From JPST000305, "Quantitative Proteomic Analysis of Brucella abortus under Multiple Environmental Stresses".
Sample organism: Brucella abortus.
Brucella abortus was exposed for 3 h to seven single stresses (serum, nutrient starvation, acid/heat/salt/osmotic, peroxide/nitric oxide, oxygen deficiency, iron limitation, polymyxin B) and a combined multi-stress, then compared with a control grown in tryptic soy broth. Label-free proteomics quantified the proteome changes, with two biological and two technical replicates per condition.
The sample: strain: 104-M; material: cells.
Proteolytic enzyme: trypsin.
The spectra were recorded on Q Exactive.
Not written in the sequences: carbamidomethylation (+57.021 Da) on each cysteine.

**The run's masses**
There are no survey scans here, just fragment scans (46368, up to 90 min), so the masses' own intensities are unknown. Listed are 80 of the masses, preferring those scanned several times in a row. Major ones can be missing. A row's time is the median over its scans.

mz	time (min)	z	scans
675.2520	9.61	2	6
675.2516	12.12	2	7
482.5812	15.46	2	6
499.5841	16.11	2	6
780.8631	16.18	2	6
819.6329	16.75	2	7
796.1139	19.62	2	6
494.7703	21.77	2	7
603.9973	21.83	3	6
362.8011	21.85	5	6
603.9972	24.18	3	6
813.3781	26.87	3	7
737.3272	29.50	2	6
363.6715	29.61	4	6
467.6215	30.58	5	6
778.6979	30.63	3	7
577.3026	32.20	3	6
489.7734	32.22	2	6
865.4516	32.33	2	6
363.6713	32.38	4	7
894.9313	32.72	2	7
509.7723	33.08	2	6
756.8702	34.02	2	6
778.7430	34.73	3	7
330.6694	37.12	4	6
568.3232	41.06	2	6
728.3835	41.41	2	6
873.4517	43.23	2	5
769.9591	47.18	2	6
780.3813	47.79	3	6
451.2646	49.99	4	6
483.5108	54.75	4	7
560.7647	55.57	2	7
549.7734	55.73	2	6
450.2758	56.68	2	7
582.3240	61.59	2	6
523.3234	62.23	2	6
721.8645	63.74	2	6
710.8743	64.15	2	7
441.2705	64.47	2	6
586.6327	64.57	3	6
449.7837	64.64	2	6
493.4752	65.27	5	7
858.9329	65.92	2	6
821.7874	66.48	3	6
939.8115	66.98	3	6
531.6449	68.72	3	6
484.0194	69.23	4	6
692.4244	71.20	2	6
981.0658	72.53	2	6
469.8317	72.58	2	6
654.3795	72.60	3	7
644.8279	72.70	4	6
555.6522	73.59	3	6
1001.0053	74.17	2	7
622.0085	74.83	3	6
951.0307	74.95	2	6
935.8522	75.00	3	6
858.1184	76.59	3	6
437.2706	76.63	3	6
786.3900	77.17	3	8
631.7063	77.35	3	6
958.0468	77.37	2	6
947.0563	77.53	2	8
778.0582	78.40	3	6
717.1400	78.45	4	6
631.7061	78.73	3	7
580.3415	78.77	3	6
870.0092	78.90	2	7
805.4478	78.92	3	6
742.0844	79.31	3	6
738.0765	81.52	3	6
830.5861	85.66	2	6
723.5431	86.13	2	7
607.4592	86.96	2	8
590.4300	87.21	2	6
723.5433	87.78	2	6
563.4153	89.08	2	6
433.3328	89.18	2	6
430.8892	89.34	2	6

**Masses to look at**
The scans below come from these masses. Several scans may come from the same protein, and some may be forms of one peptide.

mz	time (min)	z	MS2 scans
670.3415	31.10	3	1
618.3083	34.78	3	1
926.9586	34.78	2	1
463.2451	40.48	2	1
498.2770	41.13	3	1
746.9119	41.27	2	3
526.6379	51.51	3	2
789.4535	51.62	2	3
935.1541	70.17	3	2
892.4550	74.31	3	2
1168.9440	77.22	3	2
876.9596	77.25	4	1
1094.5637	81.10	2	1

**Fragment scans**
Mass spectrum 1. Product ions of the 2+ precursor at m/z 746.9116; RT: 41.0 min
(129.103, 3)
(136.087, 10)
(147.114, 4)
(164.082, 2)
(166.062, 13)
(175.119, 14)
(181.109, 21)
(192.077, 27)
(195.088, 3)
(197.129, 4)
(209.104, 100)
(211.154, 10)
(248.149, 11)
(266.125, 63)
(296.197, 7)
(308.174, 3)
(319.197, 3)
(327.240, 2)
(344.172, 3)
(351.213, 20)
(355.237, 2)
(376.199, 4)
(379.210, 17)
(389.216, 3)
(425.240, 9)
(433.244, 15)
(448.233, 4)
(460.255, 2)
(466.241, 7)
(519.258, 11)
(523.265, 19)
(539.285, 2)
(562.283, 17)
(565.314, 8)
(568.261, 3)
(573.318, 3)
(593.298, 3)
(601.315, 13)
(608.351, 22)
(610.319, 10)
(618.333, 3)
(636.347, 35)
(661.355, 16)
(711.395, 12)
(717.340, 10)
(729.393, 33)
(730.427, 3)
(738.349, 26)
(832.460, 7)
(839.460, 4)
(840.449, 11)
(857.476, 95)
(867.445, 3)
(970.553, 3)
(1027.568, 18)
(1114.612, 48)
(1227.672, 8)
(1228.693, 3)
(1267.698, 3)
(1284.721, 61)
Putative IDs:
  AHGISGIPVVENATK (confident, 99%)
Ions assigned: 129.103 is y1-H2O | 147.114 is y1 | 181.109 is a2 | 195.088 is internal HG | 197.129 is internal PV | 209.104 is b2 | 266.125 is b3 | 296.197 is internal PVV | 308.174 is internal HGI | 319.197 is y3 | 351.213 is a4 | 379.210 is b4 | 425.240 is internal PVVE | 433.244 is y4 | 448.233 is b5-H2O | 466.241 is b5 | 523.265 is b6 | 539.285 is internal PVVEN | 562.283 is y5 | 608.351 is a7 | 610.319 is internal PVVENA | 618.333 is b7-H2O | 636.347 is b7 | 661.355 is y6 | 711.395 is y14²⁺ | 832.460 is b9 | 839.460 is y8-H2O | 840.449 is y8-NH3 | 857.476 is y8 | 970.553 is y9 | 1027.568 is y10 | 1114.612 is y11 | 1267.698 is y13-NH3 | 1284.721 is y13

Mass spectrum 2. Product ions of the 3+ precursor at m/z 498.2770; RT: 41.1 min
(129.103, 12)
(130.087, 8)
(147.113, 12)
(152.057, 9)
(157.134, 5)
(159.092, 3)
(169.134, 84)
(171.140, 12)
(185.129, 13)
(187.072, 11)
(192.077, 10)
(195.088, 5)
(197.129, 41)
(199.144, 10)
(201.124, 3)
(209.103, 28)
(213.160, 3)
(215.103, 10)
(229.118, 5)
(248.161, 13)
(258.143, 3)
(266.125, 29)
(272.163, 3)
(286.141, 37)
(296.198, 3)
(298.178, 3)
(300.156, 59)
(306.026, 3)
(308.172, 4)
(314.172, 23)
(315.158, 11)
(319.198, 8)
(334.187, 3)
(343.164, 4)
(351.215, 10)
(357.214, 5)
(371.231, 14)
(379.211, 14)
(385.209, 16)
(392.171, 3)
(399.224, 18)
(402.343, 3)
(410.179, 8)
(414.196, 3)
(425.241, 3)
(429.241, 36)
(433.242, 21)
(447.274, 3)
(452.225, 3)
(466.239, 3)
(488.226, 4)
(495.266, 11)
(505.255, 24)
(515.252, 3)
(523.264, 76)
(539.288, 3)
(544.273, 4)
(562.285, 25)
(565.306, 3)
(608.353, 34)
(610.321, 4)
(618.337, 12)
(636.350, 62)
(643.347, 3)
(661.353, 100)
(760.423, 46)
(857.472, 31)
The same neutral mass as scan 1, at another charge and at about the same time. Recurring here: that scan's b6, b7, y1, y3, y4, y5, y6 and y8.
Putative IDs:
  AHGISGIPVVENATK (confident, 99%)
Ions assigned: 129.103 is y1-H2O | 130.087 is y1-NH3 | 147.113 is y1 | 169.134 is internal PV-CO | 195.088 is internal HG | 197.129 is internal PV | 199.144 is internal VV | 201.124 is internal IS | 209.103 is b2 | 229.118 is internal VE | 248.161 is y2 | 258.143 is internal GIS | 266.125 is b3 | 296.198 is internal PVV | 308.172 is internal HGI | 319.198 is y3 | 343.164 is internal VEN | 351.215 is a4 | 371.231 is internal ISGI | 379.211 is b4 | 414.196 is internal VENA | 425.241 is internal PVVE | 429.241 is y8²⁺ | 433.242 is y4 | 466.239 is b5 | 495.266 is a6 | 505.255 is b6-H2O | 523.264 is b6 | 539.288 is internal PVVEN | 544.273 is y5-H2O | 562.285 is y5 | 608.353 is a7 | 610.321 is internal PVVENA | 618.337 is b7-H2O | 636.350 is b7 | 643.347 is y6-H2O | 661.353 is y6 | 760.423 is y7 | 857.472 is y8

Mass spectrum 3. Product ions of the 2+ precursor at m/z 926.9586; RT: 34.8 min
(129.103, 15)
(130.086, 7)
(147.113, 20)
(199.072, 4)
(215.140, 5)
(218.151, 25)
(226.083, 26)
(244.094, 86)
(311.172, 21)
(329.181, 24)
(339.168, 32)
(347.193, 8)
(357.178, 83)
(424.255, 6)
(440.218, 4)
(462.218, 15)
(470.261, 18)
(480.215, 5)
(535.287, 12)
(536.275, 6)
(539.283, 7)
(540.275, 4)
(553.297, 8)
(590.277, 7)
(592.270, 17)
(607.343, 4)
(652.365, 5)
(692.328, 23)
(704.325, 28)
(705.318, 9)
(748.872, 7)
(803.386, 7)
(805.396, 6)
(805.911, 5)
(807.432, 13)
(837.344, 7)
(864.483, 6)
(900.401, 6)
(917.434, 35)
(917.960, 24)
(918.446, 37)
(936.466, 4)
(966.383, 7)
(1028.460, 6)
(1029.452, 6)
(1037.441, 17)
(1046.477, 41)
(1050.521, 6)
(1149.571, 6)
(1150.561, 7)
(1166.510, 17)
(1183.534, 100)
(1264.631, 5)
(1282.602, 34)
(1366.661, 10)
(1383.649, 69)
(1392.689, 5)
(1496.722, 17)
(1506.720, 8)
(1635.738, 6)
Putative IDs:
  ENLITVHENVNQDEAK (confident, 99%)
Ions assigned: 129.103 is y1-H2O | 130.086 is y1-NH3 | 147.113 is y1 | 215.140 is internal IT | 218.151 is y2 | 226.083 is b2-H2O | 244.094 is b2 | 329.181 is a3 | 339.168 is b3-H2O | 347.193 is y3 | 357.178 is b3 | 462.218 is y4 | 470.261 is b4 | 553.297 is b5-H2O | 590.277 is y5 | 592.270 is y10²⁺ | 652.365 is b6-H2O | 692.328 is y12²⁺ | 704.325 is y6 | 748.872 is y13²⁺ | 803.386 is y7 | 807.432 is b7 | 900.401 is y8-NH3 | 917.434 is y8 | 917.960 is prec-H2O²⁺ | 918.446 is prec-NH3²⁺ | 936.466 is b8 | 1028.460 is y9-H2O | 1029.452 is y9-NH3 | 1046.477 is y9 | 1050.521 is b9 | 1149.571 is b10 | 1166.510 is y10-NH3 | 1183.534 is y10 | 1282.602 is y11 | 1383.649 is y12 | 1496.722 is y13 | 1506.720 is b13 | 1635.738 is b14

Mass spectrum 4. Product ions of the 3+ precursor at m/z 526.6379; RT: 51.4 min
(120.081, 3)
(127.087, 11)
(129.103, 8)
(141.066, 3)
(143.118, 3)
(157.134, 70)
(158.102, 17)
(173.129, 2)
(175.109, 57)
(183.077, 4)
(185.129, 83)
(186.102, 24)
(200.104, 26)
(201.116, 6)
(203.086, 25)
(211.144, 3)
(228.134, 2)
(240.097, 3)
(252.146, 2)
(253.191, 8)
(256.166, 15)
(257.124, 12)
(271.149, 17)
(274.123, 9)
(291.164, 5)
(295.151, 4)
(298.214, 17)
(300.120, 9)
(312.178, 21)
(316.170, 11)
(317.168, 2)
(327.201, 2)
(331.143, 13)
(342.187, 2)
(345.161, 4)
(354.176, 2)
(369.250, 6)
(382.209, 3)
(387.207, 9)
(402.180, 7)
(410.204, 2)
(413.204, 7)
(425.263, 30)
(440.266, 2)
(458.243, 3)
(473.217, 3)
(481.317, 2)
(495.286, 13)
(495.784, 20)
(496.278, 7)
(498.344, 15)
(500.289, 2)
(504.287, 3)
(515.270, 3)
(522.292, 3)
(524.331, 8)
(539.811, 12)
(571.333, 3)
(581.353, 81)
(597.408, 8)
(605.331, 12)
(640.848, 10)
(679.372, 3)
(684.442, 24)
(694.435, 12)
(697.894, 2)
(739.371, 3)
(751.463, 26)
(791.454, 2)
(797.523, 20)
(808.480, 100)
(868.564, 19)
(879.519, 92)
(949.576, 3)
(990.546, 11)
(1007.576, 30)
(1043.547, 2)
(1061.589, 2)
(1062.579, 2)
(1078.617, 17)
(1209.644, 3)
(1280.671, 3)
Putative IDs:
  LAIAMAQAGGIGVIHR (confident, 99%)
Ions assigned: 157.134 is a2 | 185.129 is b2 | 200.104 is internal AQ | 203.086 is internal AM | 228.134 is internal GGI | 256.166 is internal AIA | 257.124 is internal QAG | 274.123 is internal AMA | 295.151 is y2-NH3 | 298.214 is b3 | 312.178 is y2 | 316.170 is internal IAM | 327.201 is internal GIGV | 331.143 is internal MAQ | 369.250 is b4 | 387.207 is internal AIAM | 402.180 is internal AMAQ | 425.263 is y3 | 440.266 is y9²⁺ | 495.784 is y10-NH3²⁺ | 500.289 is b5 | 504.287 is y10²⁺ | 524.331 is y4 | 539.811 is y11²⁺ | 571.333 is b6 | 581.353 is y5 | 605.331 is y12²⁺ | 640.848 is y13²⁺ | 694.435 is y6 | 751.463 is y7 | 791.454 is y8-NH3 | 808.480 is y8 | 879.519 is y9 | 990.546 is y10-NH3 | 1007.576 is y10 | 1061.589 is y11-NH3 | 1078.617 is y11 | 1209.644 is y12

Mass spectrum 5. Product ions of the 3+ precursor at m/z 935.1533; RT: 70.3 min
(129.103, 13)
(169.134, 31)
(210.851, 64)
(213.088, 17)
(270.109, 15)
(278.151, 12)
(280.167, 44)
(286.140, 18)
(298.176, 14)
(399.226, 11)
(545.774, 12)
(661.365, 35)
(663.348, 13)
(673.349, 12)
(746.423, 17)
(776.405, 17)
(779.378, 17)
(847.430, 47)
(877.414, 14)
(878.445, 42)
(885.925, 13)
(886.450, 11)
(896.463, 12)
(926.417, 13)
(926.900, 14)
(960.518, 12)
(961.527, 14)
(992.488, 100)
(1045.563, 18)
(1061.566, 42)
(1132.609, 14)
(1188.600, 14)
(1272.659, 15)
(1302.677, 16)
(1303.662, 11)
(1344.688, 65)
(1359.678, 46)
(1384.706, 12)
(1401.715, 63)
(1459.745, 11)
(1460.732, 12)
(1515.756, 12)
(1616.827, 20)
Putative IDs:
  KFESGMVVNPVTIGPDATLADAQALMK (confident, 99%)
Ions assigned: 129.103 is y1-H2O | 213.088 is internal PD | 270.109 is internal GPD | 278.151 is y2 | 280.167 is internal PVT-H2O | 298.176 is internal PVT | 661.365 is y6 | 776.405 is y7 | 779.378 is b7 | 847.430 is y8 | 878.445 is b8 | 960.518 is y9 | 961.527 is y9+i | 992.488 is b9 | 1061.566 is y10 | 1132.609 is y11 | 1188.600 is b11 | 1344.688 is y13 | 1384.706 is b13-H2O | 1401.715 is y14 | 1459.745 is b14

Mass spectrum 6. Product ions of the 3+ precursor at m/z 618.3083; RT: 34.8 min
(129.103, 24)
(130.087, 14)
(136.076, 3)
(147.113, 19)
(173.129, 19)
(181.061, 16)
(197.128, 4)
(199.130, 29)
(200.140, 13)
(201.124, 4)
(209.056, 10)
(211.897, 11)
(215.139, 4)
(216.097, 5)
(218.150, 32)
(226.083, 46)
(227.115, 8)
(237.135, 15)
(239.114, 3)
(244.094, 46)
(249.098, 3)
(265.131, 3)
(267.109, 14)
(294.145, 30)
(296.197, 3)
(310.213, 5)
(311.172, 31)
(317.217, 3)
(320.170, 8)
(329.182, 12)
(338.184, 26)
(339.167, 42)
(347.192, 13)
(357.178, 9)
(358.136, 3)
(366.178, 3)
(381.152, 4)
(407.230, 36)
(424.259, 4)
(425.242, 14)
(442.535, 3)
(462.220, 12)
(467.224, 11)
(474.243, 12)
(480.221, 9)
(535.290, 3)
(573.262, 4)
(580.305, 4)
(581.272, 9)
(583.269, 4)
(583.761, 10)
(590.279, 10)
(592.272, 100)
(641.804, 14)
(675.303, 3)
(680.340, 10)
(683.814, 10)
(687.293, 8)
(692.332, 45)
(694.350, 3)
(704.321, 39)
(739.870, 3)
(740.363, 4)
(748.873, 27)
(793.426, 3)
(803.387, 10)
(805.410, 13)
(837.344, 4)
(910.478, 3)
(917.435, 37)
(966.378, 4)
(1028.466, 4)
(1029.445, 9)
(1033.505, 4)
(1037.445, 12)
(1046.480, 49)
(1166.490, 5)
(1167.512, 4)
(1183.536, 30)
Same neutral mass as scan 3, at another charge and at about the same time. The peaks in common include scan 3's y6, y7, y8, y9, y10, y10²⁺, y12²⁺ and y13²⁺.
Putative IDs:
  ENLITVHENVNQDEAK (confident, 99%)
Ions assigned: 129.103 is y1-H2O | 130.087 is y1-NH3 | 147.113 is y1 | 197.128 is internal IT-H2O | 200.140 is y2-H2O | 201.124 is y2-NH3 | 215.139 is internal IT | 216.097 is a2 | 218.150 is y2 | 226.083 is b2-H2O | 237.135 is internal VH | 239.114 is internal HE-CO | 244.094 is b2 | 249.098 is internal HE-H2O | 267.109 is internal HE | 320.170 is internal TVH-H2O | 329.182 is a3 | 338.184 is internal TVH | 339.167 is b3-H2O | 347.192 is y3 | 357.178 is b3 | 358.136 is internal NQD | 366.178 is internal VHE | 381.152 is internal HEN | 462.220 is y4 | 467.224 is internal TVHE | 480.221 is internal VHEN | 583.269 is y10-H2O²⁺ | 583.761 is y10-NH3²⁺ | 590.279 is y5 | 592.272 is y10²⁺ | 641.804 is y11²⁺ | 683.814 is y12-NH3²⁺ | 687.293 is y6-NH3 | 692.332 is y12²⁺ | 704.321 is y6 | 739.870 is y13-H2O²⁺ | 740.363 is y13-NH3²⁺ | 748.873 is y13²⁺ | 803.387 is y7 | 805.410 is y14²⁺ | 917.435 is y8 | 1028.466 is y9-H2O | 1029.445 is y9-NH3 | 1033.505 is b9-NH3 | 1046.480 is y9 | 1183.536 is y10

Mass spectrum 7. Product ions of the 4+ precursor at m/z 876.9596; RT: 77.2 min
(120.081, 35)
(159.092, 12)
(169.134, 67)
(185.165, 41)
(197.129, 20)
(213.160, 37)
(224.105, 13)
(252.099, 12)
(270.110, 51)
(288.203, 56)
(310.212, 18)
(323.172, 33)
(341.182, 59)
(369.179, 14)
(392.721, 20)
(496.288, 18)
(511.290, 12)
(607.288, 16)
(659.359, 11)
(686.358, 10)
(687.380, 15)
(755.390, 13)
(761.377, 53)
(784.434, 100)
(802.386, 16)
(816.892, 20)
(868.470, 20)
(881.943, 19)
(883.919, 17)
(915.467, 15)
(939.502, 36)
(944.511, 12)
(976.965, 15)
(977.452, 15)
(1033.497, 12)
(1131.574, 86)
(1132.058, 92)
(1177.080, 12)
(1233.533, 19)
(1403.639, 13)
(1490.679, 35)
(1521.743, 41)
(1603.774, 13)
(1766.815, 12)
Putative IDs:
  IVESPTGALALTFDDVLLQPGHSEVMPGQVDLR (fairly confident, 90%)
Ions assigned: 120.081 is immonium F | 185.165 is a2 | 213.160 is b2 | 288.203 is y2 | 392.721 is y7²⁺ | 511.290 is internal PTGALA | 607.288 is y11-NH3²⁺ | 687.380 is y6 | 755.390 is b8 | 761.377 is y14²⁺ | 784.434 is y7 | 816.892 is y15-NH3²⁺ | 868.470 is b9 | 881.943 is y16²⁺ | 915.467 is y8 | 939.502 is b10 | 1521.743 is y14
Probably co-isolated: DGPVPVLWYLSGLTCTHQNVMDK/3 at m/z 877.43, with 270.110 is b3 | 369.179 is b4 | 1233.533 is y10 | 1403.639 is y12 | 1490.679 is y13 | 1766.815 is y15

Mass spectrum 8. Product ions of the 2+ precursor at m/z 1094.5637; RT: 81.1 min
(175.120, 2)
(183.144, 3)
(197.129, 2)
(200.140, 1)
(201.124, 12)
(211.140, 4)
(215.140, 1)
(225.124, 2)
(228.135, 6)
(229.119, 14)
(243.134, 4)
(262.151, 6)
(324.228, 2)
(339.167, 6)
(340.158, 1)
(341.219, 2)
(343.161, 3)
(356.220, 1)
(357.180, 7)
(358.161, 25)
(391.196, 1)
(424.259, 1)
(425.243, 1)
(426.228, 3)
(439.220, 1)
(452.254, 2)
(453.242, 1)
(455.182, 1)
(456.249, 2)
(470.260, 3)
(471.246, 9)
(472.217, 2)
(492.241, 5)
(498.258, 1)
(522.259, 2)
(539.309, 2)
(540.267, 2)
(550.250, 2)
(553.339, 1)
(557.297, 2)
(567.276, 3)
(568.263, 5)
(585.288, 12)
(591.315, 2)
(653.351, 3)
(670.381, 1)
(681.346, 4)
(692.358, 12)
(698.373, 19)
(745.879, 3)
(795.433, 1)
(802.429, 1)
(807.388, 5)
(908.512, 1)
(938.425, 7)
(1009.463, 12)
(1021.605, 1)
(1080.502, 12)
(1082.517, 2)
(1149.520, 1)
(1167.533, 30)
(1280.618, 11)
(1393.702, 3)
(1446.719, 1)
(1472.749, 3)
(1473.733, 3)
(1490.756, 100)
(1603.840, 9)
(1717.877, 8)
Putative IDs:
  DIELNLPLLSAAMDTVTESR (confident, 99%)
Ions assigned: 175.120 is y1 | 200.140 is internal LN-CO | 201.124 is a2 | 215.140 is internal IE-CO | 225.124 is internal IE-H2O | 228.135 is internal LN | 229.119 is b2 | 243.134 is internal IE | 262.151 is y2 | 324.228 is internal LPL | 339.167 is internal ELN-H2O | 341.219 is internal LNL | 356.220 is internal IEL | 357.180 is internal ELN | 358.161 is b3 | 391.196 is y3 | 470.260 is internal IELN | 471.246 is b4 | 492.241 is y4 | 553.339 is internal PLLSAA | 557.297 is a5 | 567.276 is b5-H2O | 568.263 is b5-NH3 | 585.288 is b5 | 591.315 is y5 | 670.381 is a6 | 681.346 is b6-NH3 | 692.358 is y6 | 698.373 is b6 | 745.879 is y14²⁺ | 795.433 is b7 | 802.429 is y15²⁺ | 807.388 is y7 | 908.512 is b8 | 938.425 is y8 | 1009.463 is y9 | 1021.605 is b9 | 1080.502 is y10 | 1149.520 is y11-H2O | 1167.533 is y11 | 1280.618 is y12 | 1393.702 is y13 | 1472.749 is y14-H2O | 1473.733 is y14-NH3 | 1490.756 is y14 | 1603.840 is y15 | 1717.877 is y16

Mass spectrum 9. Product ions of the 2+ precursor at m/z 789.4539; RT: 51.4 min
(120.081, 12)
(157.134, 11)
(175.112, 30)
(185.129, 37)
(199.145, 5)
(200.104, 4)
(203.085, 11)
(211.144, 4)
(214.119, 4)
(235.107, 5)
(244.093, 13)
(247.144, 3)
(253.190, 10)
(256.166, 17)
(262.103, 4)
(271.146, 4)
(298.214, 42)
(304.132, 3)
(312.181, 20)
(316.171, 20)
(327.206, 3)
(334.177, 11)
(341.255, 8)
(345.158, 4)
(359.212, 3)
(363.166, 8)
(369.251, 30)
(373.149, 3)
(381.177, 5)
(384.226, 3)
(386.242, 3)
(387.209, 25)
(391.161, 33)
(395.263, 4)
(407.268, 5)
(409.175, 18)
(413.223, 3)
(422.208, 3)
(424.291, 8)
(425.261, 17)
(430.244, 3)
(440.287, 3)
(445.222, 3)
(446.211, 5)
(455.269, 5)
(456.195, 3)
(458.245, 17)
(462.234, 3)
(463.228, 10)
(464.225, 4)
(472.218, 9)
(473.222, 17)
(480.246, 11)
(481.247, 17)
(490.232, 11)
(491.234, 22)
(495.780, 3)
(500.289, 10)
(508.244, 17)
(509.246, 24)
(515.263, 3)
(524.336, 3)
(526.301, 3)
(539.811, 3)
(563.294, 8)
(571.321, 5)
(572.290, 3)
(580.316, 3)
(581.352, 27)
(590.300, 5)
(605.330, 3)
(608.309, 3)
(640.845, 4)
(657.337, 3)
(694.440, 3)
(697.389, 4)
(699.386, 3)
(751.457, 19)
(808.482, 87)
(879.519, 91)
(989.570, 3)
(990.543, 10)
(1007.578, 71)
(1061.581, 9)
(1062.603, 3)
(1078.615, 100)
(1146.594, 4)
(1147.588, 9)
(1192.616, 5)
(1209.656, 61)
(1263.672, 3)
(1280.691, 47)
Same neutral mass as scan 4, in a different charge state and at about the same time. Shared peaks include scan 4's y8, y9, y10, y11, y11²⁺, y12, y12²⁺ and y13²⁺.
Putative IDs:
  LAIAMAQAGGIGVIHR (confident, 99%)
Ions assigned: 157.134 is a2 | 185.129 is b2 | 200.104 is internal AQ | 203.085 is internal AM | 256.166 is internal AIA | 298.214 is b3 | 312.181 is y2 | 316.171 is internal IAM | 327.206 is internal GIGV | 341.255 is a4 | 369.251 is b4 | 387.209 is internal AIAM | 425.261 is y3 | 495.780 is y10-NH3²⁺ | 500.289 is b5 | 524.336 is y4 | 539.811 is y11²⁺ | 581.352 is y5 | 605.330 is y12²⁺ | 640.845 is y13²⁺ | 694.440 is y6 | 697.389 is y14²⁺ | 699.386 is b7 | 751.457 is y7 | 808.482 is y8 | 879.519 is y9 | 990.543 is y10-NH3 | 1007.578 is y10 | 1061.581 is y11-NH3 | 1078.615 is y11 | 1192.616 is y12-NH3 | 1209.656 is y12 | 1263.672 is y13-NH3 | 1280.691 is y13

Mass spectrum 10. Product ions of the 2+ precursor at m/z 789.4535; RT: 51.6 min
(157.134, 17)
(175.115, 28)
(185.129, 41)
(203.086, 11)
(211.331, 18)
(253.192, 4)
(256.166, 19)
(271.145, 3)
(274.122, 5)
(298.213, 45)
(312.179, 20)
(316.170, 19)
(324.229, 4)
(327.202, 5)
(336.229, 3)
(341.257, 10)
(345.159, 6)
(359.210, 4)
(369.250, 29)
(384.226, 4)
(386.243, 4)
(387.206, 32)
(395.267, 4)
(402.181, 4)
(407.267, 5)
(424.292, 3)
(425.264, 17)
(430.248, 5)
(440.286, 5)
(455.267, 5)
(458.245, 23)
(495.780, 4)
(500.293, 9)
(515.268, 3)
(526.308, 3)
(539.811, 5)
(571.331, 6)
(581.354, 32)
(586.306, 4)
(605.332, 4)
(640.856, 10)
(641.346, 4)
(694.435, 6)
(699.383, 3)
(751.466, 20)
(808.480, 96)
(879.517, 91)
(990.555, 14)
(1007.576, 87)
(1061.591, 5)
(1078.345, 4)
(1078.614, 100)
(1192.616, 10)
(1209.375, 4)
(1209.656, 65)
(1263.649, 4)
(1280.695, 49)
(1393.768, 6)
Same neutral mass as scan 4, in a different charge state and at about the same time. Shared peaks include scan 4's y8, y9, y10, y11, y11²⁺, y12, y12²⁺ and y13²⁺.
Putative IDs:
  LAIAMAQAGGIGVIHR (confident, 99%)
Ions assigned: 157.134 is a2 | 185.129 is b2 | 203.086 is internal AM | 256.166 is internal AIA | 274.122 is internal AMA | 298.213 is b3 | 312.179 is y2 | 316.170 is internal IAM | 327.202 is internal GIGV | 341.257 is a4 | 369.250 is b4 | 387.206 is internal AIAM | 402.181 is internal AMAQ | 425.264 is y3 | 495.780 is y10-NH3²⁺ | 500.293 is b5 | 539.811 is y11²⁺ | 571.331 is b6 | 581.354 is y5 | 605.332 is y12²⁺ | 640.856 is y13²⁺ | 694.435 is y6 | 699.383 is b7 | 751.466 is y7 | 808.480 is y8 | 879.517 is y9 | 990.555 is y10-NH3 | 1007.576 is y10 | 1061.591 is y11-NH3 | 1078.614 is y11 | 1192.616 is y12-NH3 | 1209.656 is y12 | 1280.695 is y13 | 1393.768 is y14

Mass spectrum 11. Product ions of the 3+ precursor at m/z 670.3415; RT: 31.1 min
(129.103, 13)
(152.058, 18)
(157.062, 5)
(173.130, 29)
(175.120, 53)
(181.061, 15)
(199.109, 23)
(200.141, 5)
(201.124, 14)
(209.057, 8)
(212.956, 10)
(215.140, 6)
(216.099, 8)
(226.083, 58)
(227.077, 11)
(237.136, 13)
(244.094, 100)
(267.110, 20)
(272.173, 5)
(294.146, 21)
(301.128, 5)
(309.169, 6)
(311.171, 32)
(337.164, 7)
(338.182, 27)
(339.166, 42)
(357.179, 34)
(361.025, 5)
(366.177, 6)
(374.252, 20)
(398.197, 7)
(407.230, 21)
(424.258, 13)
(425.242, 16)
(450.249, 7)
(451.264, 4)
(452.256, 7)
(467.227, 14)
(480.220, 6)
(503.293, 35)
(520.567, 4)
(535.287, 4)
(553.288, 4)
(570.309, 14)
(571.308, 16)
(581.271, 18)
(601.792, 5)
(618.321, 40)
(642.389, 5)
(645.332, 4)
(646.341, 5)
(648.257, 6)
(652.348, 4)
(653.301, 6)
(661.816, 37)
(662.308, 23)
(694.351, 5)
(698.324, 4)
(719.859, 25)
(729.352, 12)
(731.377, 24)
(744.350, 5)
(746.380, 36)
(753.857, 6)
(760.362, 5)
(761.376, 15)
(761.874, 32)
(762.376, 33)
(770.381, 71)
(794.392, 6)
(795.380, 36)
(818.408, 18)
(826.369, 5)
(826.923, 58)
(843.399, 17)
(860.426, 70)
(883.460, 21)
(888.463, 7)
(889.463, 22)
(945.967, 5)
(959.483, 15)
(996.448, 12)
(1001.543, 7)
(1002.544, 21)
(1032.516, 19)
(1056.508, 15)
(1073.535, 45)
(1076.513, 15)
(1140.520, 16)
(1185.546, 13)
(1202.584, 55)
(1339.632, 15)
Compared with scan 6, the neutral mass is about 156.10 Da heavier. Recurring here: scan 6's b2 and b3. Shifted by that mass: that scan's y2 to 374.252 (y3 here), y3 to 503.293 (y4 here), y4 to 618.321 (y5 here), y5 to 746.380 (y6 here), y6 to 860.426 (y7 here).
Putative IDs:
  ENLITVHENVNQDEAKR (confident, 99%)
Ions assigned: 173.130 is internal TV-CO | 175.120 is y1 | 200.141 is internal AK | 201.124 is internal TV | 215.140 is internal IT | 216.099 is a2 | 226.083 is b2-H2O | 237.136 is internal VH | 244.094 is b2 | 267.110 is internal HE | 338.182 is internal TVH | 339.166 is b3-H2O | 357.179 is b3 | 366.177 is internal VHE | 374.252 is y3 | 451.264 is internal ITVH | 452.256 is b4-H2O | 467.227 is internal TVHE | 480.220 is internal VHEN | 503.293 is y4 | 553.288 is b5-H2O | 571.308 is b5 | 601.792 is y10²⁺ | 618.321 is y5 | 661.816 is y11-NH3²⁺ | 719.859 is y12²⁺ | 729.352 is y6-NH3 | 746.380 is y6 | 753.857 is b13²⁺ | 761.376 is y13-H2O²⁺ | 761.874 is y13-NH3²⁺ | 762.376 is y13-NH3²⁺+i | 770.381 is y13²⁺ | 818.408 is y14-NH3²⁺ | 826.923 is y14²⁺ | 843.399 is y7-NH3 | 860.426 is y7 | 883.460 is y15²⁺ | 959.483 is y8 | 1032.516 is b9-H2O | 1056.508 is y9-NH3 | 1073.535 is y9 | 1185.546 is y10-NH3 | 1202.584 is y10 | 1339.632 is y11

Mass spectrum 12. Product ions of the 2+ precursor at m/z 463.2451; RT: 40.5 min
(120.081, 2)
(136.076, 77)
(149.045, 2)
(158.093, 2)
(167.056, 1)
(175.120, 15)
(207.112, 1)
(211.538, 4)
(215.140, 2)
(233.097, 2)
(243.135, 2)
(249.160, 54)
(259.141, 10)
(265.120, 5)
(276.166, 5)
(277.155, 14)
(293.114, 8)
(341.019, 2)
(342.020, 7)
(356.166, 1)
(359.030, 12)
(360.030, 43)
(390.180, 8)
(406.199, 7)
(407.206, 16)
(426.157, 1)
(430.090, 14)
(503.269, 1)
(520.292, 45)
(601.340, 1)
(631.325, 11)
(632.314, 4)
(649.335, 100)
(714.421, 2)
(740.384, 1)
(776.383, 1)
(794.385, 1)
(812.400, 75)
Putative IDs:
  IYELMTR (confident, 99%)
Ions assigned: 136.076 is immonium Y | 158.093 is y1-NH3 | 175.120 is y1 | 215.140 is internal EL-CO | 233.097 is internal MT | 243.135 is internal EL | 249.160 is a2 | 259.141 is b2-H2O | 265.120 is internal YE-CO | 276.166 is y2 | 277.155 is b2 | 293.114 is internal YE | 390.180 is y3-NH3 | 406.199 is b3 | 407.206 is y3 | 503.269 is y4-NH3 | 520.292 is y4 | 631.325 is y5-H2O | 632.314 is b5-H2O | 649.335 is y5 | 794.385 is y6-H2O | 812.400 is y6

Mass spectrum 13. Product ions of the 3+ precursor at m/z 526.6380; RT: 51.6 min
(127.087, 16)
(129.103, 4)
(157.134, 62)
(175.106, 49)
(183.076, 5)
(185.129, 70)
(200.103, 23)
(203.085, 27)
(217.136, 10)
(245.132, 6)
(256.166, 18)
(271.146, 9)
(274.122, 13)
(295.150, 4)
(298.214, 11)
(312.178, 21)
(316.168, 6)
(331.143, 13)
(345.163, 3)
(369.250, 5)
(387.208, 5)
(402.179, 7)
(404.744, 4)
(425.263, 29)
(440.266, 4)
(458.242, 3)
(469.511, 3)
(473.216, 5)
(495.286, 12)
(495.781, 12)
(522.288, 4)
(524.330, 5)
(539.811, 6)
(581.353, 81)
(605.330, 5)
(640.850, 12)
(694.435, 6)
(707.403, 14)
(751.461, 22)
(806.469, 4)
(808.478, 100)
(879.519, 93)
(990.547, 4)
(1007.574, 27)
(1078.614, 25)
The same neutral mass as scan 10, in a different charge state and at about the same time. Recurring here: that scan's y7, y8, y9, y10, y11, y11²⁺, y12²⁺ and y13²⁺.
Putative IDs:
  LAIAMAQAGGIGVIHR (confident, 99%)
Ions assigned: 157.134 is a2 | 185.129 is b2 | 200.103 is internal AQ | 203.085 is internal AM | 256.166 is internal AIA | 274.122 is internal AMA | 295.150 is y2-NH3 | 298.214 is b3 | 312.178 is y2 | 316.168 is internal IAM | 331.143 is internal MAQ | 369.250 is b4 | 387.208 is internal AIAM | 402.179 is internal AMAQ | 404.744 is y8²⁺ | 425.263 is y3 | 440.266 is y9²⁺ | 495.781 is y10-NH3²⁺ | 524.330 is y4 | 539.811 is y11²⁺ | 581.353 is y5 | 605.330 is y12²⁺ | 640.850 is y13²⁺ | 694.435 is y6 | 751.461 is y7 | 808.478 is y8 | 879.519 is y9 | 990.547 is y10-NH3 | 1007.574 is y10 | 1078.614 is y11

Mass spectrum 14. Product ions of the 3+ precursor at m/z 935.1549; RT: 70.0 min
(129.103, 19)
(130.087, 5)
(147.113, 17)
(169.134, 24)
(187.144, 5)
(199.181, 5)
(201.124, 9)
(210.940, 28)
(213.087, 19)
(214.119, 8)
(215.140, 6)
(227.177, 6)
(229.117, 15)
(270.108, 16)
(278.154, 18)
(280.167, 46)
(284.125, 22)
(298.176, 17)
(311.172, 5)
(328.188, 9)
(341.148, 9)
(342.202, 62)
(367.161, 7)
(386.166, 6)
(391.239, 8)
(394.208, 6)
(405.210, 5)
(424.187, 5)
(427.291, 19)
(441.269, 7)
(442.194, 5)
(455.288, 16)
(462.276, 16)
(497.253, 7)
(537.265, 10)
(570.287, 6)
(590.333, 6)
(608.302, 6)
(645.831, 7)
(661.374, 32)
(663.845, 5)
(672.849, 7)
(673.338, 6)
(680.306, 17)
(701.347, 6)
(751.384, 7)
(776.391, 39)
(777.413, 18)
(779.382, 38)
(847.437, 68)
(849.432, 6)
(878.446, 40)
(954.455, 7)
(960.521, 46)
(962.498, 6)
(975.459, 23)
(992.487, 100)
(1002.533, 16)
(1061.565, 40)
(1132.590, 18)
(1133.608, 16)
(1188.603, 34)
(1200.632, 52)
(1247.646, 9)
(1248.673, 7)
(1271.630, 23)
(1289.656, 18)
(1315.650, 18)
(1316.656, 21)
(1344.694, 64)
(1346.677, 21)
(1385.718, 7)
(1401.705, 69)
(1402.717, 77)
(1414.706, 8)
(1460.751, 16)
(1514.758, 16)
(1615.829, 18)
Same precursor as scan 5 and at about the same time. Shared peaks include that scan's y6, y7, y8, y9, y10, y11, y13 and y14.
Putative IDs:
  KFESGMVVNPVTIGPDATLADAQALMK (confident, 99%)
Ions assigned: 129.103 is y1-H2O | 130.087 is y1-NH3 | 147.113 is y1 | 187.144 is internal TI-CO | 201.124 is internal VT | 213.087 is internal PD | 214.119 is internal VN | 215.140 is internal TI | 270.108 is internal GPD | 278.154 is y2 | 280.167 is internal PVT-H2O | 284.125 is internal PDA | 298.176 is internal PVT | 311.172 is internal VNP | 341.148 is internal GPDA | 386.166 is internal ADAQ | 391.239 is y3 | 405.210 is b3 | 462.276 is y4 | 590.333 is y5 | 661.374 is y6 | 663.845 is y13-H2O²⁺ | 672.849 is y13²⁺ | 680.306 is b6 | 701.347 is y14²⁺ | 751.384 is a7 | 776.391 is y7 | 779.382 is b7 | 847.437 is y8 | 849.432 is y17-NH3²⁺ | 878.446 is b8 | 960.521 is y9 | 975.459 is b9-NH3 | 992.487 is b9 | 1061.565 is y10 | 1132.590 is y11 | 1188.603 is b11 | 1247.646 is y12 | 1271.630 is b12-H2O | 1289.656 is b12 | 1344.694 is y13 | 1385.718 is b13-NH3 | 1401.705 is y14 | 1402.717 is b13 | 1615.829 is y16

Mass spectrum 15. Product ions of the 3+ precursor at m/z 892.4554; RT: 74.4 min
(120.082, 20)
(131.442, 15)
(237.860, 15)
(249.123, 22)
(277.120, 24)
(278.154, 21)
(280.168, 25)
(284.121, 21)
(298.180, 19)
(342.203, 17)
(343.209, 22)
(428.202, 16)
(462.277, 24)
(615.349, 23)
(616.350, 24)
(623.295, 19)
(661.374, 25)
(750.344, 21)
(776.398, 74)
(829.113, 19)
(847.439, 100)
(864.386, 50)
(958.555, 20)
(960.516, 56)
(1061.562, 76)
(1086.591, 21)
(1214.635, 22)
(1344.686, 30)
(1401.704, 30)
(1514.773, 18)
Compared with scan 5, this peptide measures about 128.09 Da lighter. Recurring here: that scan's y2, y6, y7, y8, y9, y10, y13 and y14. Moved by the same mass: that scan's b8 to 750.344 (b7 here), b9 to 864.386 (b8 here).
Putative IDs:
  FESGMVVNPVTIGPDATLADAQALMK (confident, 99%)
Ions assigned: 120.082 is immonium F | 249.123 is a2 | 277.120 is b2 | 278.154 is y2 | 462.277 is y4 | 661.374 is y6 | 750.344 is b7 | 776.398 is y7 | 847.439 is y8 | 864.386 is b8 | 960.516 is y9 | 1061.562 is y10 | 1344.686 is y13 | 1401.704 is y14 | 1514.773 is y15

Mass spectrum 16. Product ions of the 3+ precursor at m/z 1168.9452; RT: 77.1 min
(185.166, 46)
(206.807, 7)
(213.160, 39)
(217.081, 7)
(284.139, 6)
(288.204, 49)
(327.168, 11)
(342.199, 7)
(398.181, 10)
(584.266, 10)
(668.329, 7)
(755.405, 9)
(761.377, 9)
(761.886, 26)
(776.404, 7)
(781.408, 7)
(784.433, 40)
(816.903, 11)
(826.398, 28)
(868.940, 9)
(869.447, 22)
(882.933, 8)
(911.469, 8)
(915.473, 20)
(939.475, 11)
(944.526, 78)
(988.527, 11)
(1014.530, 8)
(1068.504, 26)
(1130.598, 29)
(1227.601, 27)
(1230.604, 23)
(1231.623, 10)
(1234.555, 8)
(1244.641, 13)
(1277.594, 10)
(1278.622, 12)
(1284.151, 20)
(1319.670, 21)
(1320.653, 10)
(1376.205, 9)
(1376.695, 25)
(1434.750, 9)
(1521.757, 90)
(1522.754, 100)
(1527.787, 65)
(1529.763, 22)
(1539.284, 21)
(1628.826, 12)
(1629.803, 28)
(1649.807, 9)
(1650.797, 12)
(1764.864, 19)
The same neutral mass as scan 7, in a different charge state and at about the same time. Recurring here: scan 7's b2, b8, y2, y7, y8, y14 and y14²⁺.
Putative IDs:
  IVESPTGALALTFDDVLLQPGHSEVMPGQVDLR (fairly confident, 90%)
Ions assigned: 185.166 is a2 | 213.160 is b2 | 288.204 is y2 | 327.168 is internal PTGA | 342.199 is b3 | 755.405 is b8 | 761.377 is y14²⁺ | 784.433 is y7 | 816.903 is y15-NH3²⁺ | 915.473 is y8 | 1014.530 is y9 | 1230.604 is y11 | 1521.757 is y14 | 1522.754 is y14+i | 1529.763 is y29-H2O²⁺ | 1649.807 is y15 | 1650.797 is y15+i

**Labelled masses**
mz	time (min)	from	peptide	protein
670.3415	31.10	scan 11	ENLITVHENVNQDEAKR	guaB
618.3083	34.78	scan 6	ENLITVHENVNQDEAK	guaB
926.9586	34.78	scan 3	ENLITVHENVNQDEAK	guaB
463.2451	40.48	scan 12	IYELMTR	guaB
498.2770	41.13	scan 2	AHGISGIPVVENATK	guaB
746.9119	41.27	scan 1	AHGISGIPVVENATK	guaB
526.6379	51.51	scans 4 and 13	LAIAMAQAGGIGVIHR	guaB
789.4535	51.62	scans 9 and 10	LAIAMAQAGGIGVIHR	guaB
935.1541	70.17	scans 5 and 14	KFESGMVVNPVTIGPDATLADAQALMK	guaB
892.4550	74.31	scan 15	FESGMVVNPVTIGPDATLADAQALMK	guaB
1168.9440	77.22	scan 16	IVESPTGALALTFDDVLLQPGHSEVMPGQVDLR	guaB
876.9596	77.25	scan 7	IVESPTGALALTFDDVLLQPGHSEVMPGQVDLR	guaB
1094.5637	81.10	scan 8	DIELNLPLLSAAMDTVTESR	guaB

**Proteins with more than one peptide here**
- Scans 1, 2, 3, 4, 5, 6, 7, 8, 9, 10, 11, 12, 13, 14, 15 and 16: 9 peptides of Inosine-5'-monophosphate dehydrogenase (guaB, Q577G1). These scans cover residues 4-36, 42-77, 93-134 and 158-181 of its 497 residues.